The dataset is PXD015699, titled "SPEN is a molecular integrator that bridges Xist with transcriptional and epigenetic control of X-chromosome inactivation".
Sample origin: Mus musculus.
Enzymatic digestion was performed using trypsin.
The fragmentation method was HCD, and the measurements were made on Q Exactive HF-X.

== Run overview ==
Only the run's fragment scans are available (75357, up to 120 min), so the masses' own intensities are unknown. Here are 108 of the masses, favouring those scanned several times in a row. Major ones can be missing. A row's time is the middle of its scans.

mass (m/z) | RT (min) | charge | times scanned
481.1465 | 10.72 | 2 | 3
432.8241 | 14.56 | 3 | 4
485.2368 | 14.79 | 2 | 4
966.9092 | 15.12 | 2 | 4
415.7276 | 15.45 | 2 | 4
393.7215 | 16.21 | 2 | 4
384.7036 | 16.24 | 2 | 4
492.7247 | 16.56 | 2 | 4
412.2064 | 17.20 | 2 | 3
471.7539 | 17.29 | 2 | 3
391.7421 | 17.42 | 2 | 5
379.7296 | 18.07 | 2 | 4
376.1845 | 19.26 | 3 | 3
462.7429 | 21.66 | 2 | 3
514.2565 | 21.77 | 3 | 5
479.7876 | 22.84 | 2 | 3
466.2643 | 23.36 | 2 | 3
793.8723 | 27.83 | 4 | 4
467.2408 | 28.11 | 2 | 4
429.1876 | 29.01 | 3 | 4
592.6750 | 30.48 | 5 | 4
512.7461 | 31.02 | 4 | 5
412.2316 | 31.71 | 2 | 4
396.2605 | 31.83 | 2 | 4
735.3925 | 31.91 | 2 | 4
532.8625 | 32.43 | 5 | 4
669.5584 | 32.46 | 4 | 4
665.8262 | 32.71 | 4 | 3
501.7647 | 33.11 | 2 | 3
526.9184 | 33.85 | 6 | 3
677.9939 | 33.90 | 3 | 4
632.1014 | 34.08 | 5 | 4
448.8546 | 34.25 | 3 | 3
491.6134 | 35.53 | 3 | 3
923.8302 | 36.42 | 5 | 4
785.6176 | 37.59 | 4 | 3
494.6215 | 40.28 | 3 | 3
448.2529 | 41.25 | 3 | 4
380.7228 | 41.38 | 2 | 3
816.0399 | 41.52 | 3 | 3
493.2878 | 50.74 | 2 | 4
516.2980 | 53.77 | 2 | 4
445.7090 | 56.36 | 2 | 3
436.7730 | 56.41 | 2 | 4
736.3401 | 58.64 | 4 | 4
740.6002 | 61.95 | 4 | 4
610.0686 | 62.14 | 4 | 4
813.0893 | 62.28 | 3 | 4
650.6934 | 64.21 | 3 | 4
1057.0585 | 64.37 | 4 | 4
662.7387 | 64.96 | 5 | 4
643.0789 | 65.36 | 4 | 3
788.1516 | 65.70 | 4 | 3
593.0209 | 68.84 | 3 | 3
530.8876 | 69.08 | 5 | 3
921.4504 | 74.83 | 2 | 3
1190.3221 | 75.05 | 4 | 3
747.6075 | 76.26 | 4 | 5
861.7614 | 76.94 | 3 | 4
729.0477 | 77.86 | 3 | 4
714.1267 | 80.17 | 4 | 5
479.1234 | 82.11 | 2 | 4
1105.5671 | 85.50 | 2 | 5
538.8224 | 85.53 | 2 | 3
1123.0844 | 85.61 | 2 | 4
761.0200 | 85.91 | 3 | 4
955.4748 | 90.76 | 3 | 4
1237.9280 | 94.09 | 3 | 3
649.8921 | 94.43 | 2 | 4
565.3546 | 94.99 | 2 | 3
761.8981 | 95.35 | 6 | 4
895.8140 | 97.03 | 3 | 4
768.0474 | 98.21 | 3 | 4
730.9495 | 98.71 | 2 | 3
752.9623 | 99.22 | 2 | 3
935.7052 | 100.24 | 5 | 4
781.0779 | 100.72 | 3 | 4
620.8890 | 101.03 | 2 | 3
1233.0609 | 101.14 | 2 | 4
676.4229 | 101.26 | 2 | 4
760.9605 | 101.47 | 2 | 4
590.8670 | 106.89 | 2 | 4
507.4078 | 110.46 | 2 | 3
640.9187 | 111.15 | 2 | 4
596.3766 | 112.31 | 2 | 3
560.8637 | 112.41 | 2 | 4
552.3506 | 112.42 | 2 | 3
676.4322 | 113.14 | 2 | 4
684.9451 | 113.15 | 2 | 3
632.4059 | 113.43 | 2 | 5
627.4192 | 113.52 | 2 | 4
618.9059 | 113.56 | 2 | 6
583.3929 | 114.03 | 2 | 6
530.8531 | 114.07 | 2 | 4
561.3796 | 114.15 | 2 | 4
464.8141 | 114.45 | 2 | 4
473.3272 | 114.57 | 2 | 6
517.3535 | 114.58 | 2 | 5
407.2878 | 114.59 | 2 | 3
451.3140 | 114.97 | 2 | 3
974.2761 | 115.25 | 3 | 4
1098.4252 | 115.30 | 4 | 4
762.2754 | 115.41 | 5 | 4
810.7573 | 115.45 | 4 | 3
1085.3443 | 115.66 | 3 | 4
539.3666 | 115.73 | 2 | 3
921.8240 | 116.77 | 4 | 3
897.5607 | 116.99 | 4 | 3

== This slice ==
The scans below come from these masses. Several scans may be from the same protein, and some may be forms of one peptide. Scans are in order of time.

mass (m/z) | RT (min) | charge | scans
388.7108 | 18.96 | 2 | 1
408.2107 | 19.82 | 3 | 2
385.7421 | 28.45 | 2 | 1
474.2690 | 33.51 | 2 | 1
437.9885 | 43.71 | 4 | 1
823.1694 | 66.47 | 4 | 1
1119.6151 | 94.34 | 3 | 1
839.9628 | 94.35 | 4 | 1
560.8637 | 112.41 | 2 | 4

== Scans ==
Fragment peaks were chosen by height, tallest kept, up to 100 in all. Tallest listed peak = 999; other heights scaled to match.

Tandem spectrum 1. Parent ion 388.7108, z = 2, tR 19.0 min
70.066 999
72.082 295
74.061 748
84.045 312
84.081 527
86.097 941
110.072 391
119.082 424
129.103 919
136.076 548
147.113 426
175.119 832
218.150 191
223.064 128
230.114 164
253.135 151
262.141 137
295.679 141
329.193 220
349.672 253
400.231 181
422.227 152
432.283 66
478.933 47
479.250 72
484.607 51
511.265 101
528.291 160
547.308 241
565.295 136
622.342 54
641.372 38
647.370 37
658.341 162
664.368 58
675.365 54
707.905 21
Assignment: TQDLTAK
P(correct): 99%
Marked peaks: 147.11 (y1), 218.15 (y2), 432.28 (y4), 547.31 (y5), 675.37 (y6), 230.11 (b2), 129.10 (y1-H2O), 658.34 (y6-NH3), 74.06 (a1), 84.05 (imm. Q-NH3), 84.08 (imm. K-NH3), 86.10 (imm. L/I)

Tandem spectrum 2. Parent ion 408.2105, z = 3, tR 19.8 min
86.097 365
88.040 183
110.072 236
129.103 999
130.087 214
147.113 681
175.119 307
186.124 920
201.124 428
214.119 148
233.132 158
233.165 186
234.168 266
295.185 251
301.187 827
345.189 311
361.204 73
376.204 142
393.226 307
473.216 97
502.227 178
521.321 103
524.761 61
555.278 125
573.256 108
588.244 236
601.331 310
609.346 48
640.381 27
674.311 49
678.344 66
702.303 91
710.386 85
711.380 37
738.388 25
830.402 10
Assignment: TREDAEKFAR
P(correct): 99%
Marked peaks: 175.12 (y1), 393.23 (y3), 521.32 (y4), 361.20 (y6++), 502.23 (b4), 702.30 (b6), 830.40 (b7), 524.76 (b9++), 674.31 (a6), 88.04 (imm. D)

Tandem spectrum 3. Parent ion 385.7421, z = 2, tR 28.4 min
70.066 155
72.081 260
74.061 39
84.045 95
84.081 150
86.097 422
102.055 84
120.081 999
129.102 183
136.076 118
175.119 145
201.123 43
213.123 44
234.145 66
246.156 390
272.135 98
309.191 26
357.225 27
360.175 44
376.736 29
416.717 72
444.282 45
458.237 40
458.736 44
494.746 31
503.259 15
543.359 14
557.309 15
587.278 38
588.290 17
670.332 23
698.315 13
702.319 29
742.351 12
Assignment: QVVPISK
P(correct): 60%
Marked peaks: 234.15 (y2), 444.28 (y4), 543.36 (y5), 129.10 (y1-H2O), 309.19 (b3-H2O), 376.74 (p-H2O++), 70.07 (imm. P), 72.08 (imm. V), 84.05 (imm. Q-NH3), 84.08 (imm. K-NH3), 86.10 (imm. L/I)

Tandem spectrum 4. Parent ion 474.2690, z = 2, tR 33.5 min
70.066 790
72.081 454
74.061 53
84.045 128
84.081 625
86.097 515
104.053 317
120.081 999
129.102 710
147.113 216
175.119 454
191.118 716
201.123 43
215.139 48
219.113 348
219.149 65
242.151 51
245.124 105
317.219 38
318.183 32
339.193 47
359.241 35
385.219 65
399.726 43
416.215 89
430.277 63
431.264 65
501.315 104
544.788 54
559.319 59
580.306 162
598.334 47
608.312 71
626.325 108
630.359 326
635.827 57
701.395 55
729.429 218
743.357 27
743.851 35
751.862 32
Assignment: AFVAQNGLK
P(correct): 99%
Marked peaks: 147.11 (y1), 317.22 (y3), 431.26 (y4), 559.32 (y5), 630.36 (y6), 729.43 (y7), 219.11 (b2), 318.18 (b3), 129.10 (y1-H2O), 191.12 (a2), 72.08 (imm. V), 84.05 (imm. Q-NH3), 84.08 (imm. K-NH3), 86.10 (imm. L/I), 120.08 (imm. F)

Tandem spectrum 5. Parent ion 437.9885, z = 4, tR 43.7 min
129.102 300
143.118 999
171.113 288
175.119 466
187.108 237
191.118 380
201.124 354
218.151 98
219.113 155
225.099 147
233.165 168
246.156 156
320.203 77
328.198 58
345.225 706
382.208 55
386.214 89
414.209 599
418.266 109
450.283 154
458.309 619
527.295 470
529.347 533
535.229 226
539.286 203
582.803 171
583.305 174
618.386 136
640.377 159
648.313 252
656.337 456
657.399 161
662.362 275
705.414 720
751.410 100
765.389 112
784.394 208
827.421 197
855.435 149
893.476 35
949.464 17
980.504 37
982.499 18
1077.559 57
Assignment: AFVGPLSPSKAEDFRK
P(correct): 90%
Marked peaks: 450.28 (y3), 765.39 (y6), 893.48 (y7), 980.50 (y8), 1077.56 (y9), 539.29 (y9++), 582.80 (y10++), 219.11 (b2), 129.10 (y1-H2O), 751.41 (b8-H2O), 191.12 (a2), 583.31 (y10++ M+1)
Probable co-eluting peptide: RQELEQALGIR [z=3] - 175.12 (y1), 345.23 (y3), 414.21 (b3), 458.31 (y4), 527.30 (b4), 529.35 (y5), 656.34 (b5), 657.40 (y6), 784.39 (b6), 855.44 (b7)

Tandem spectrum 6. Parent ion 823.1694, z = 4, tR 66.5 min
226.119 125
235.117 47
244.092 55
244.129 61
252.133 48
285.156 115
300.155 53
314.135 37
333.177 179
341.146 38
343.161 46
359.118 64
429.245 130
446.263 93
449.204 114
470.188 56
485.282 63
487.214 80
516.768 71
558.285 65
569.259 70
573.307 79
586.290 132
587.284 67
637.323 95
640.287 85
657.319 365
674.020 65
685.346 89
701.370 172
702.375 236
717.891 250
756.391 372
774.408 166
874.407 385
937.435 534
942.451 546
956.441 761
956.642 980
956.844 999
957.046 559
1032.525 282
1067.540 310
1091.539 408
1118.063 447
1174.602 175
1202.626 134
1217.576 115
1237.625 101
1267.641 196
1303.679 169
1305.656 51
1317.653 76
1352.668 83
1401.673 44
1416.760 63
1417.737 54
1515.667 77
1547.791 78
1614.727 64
Assignment: unknown

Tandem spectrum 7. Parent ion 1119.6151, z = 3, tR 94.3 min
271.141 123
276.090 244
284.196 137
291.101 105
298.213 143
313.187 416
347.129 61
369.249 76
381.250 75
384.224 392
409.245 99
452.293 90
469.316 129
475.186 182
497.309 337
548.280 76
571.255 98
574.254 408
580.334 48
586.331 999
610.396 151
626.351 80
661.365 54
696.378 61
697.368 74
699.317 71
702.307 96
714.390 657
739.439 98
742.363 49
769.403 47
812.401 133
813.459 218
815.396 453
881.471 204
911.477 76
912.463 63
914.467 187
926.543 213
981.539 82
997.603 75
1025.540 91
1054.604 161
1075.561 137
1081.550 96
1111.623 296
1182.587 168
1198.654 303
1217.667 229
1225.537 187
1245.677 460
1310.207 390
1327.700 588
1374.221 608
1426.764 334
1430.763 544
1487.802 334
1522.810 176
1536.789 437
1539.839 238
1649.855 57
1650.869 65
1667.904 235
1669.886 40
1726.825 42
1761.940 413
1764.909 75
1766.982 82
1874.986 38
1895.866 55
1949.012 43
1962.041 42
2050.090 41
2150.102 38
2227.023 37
Assignment: LAQALLEQGGLLTSSLPKPSAVTAMAFIQGTSR
P(correct): 99%
Marked peaks: 548.28 (y5), 661.37 (y6), 1081.55 (y10), 1182.59 (y11), 1536.79 (y15), 1761.94 (y17), 881.47 (y17++), 1874.99 (y18), 1962.04 (y19), 2150.10 (y21), 1075.56 (y21++), 1245.68 (y25++), 1374.22 (y27++), 1430.76 (y28++), 1522.81 (y30++), 313.19 (b3), 384.22 (b4), 497.31 (b5), 610.40 (b6), 739.44 (b7), 981.54 (b10), 1539.84 (b31-NH3++), 469.32 (a5), 271.14 (internal AQA), 284.20 (internal GLL), 298.21 (internal ALL)

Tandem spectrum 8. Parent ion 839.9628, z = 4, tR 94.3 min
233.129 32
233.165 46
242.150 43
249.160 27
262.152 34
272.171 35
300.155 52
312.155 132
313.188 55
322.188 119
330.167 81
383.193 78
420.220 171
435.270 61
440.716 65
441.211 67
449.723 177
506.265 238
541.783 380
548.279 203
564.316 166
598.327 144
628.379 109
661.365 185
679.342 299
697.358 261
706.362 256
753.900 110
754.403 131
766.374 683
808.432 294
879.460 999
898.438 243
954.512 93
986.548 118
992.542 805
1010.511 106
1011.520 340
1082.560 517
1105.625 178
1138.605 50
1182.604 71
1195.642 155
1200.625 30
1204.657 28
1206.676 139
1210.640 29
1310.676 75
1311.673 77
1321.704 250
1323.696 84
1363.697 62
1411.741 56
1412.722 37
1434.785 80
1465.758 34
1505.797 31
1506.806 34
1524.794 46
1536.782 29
Same neutral mass as scan 7, in a different charge state and at about the same time. Shared peaks include scan 7's b3, y5, y6, y11 and y15.
Assignment: LAQALLEQGGLLTSSLPKPSAVTAMAFIQGTSR
P(correct): 90%
Marked peaks: 262.15 (y2), 420.22 (y4), 548.28 (y5), 661.37 (y6), 808.43 (y7), 879.46 (y8), 1010.51 (y9), 1182.60 (y11), 1536.78 (y15), 313.19 (b3)
Probable co-eluting peptide: QVERANEALAIDTLLISDELFR [z=3] - 322.19 (y2), 435.27 (y3), 564.32 (y4), 679.34 (y5), 766.37 (y6), 898.44 (b8), 992.54 (y8), 1011.52 (b9), 1082.56 (b10), 1105.63 (y9), 1195.64 (b11), 1206.68 (y10), 1310.68 (b12), 1321.70 (y11), 1434.79 (y12)

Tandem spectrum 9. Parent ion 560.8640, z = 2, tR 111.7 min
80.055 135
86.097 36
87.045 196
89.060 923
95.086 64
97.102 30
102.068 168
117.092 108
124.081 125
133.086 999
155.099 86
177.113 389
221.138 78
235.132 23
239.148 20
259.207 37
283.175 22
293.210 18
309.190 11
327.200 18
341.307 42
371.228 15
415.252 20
Assignment: none found

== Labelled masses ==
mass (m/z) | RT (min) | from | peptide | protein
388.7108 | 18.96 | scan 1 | TQDLTAK | Ankle2
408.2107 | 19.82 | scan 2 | TREDAEKFAR | Ankle2
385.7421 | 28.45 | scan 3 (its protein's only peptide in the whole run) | QVVPISK (uncertain) | Rrp36, if the peptide is right (rests on one peptide)
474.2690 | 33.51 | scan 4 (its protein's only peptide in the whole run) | AFVAQNGLK | RIKEN cDNA A630089N07 gene (A0A338P6Q3) (rests on one peptide)
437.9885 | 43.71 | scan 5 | AFVGPLSPSKAEDFRK | Ankle2
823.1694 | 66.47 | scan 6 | unknown | -
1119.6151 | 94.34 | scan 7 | LAQALLEQGGLLTSSLPKPSAVTAMAFIQGTSR | Ankle2
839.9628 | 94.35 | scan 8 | LAQALLEQGGLLTSSLPKPSAVTAMAFIQGTSR | Ankle2
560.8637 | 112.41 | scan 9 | unknown | -

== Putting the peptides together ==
- Scans 1, 2, 5, 7 and 8: 4 peptides of Ankyrin repeat and LEM domain-containing protein 2 (Ankle2, Q6P1H6). These scans cover residues 108-140, 249-258, 314-320 and 529-544 of its 964 residues.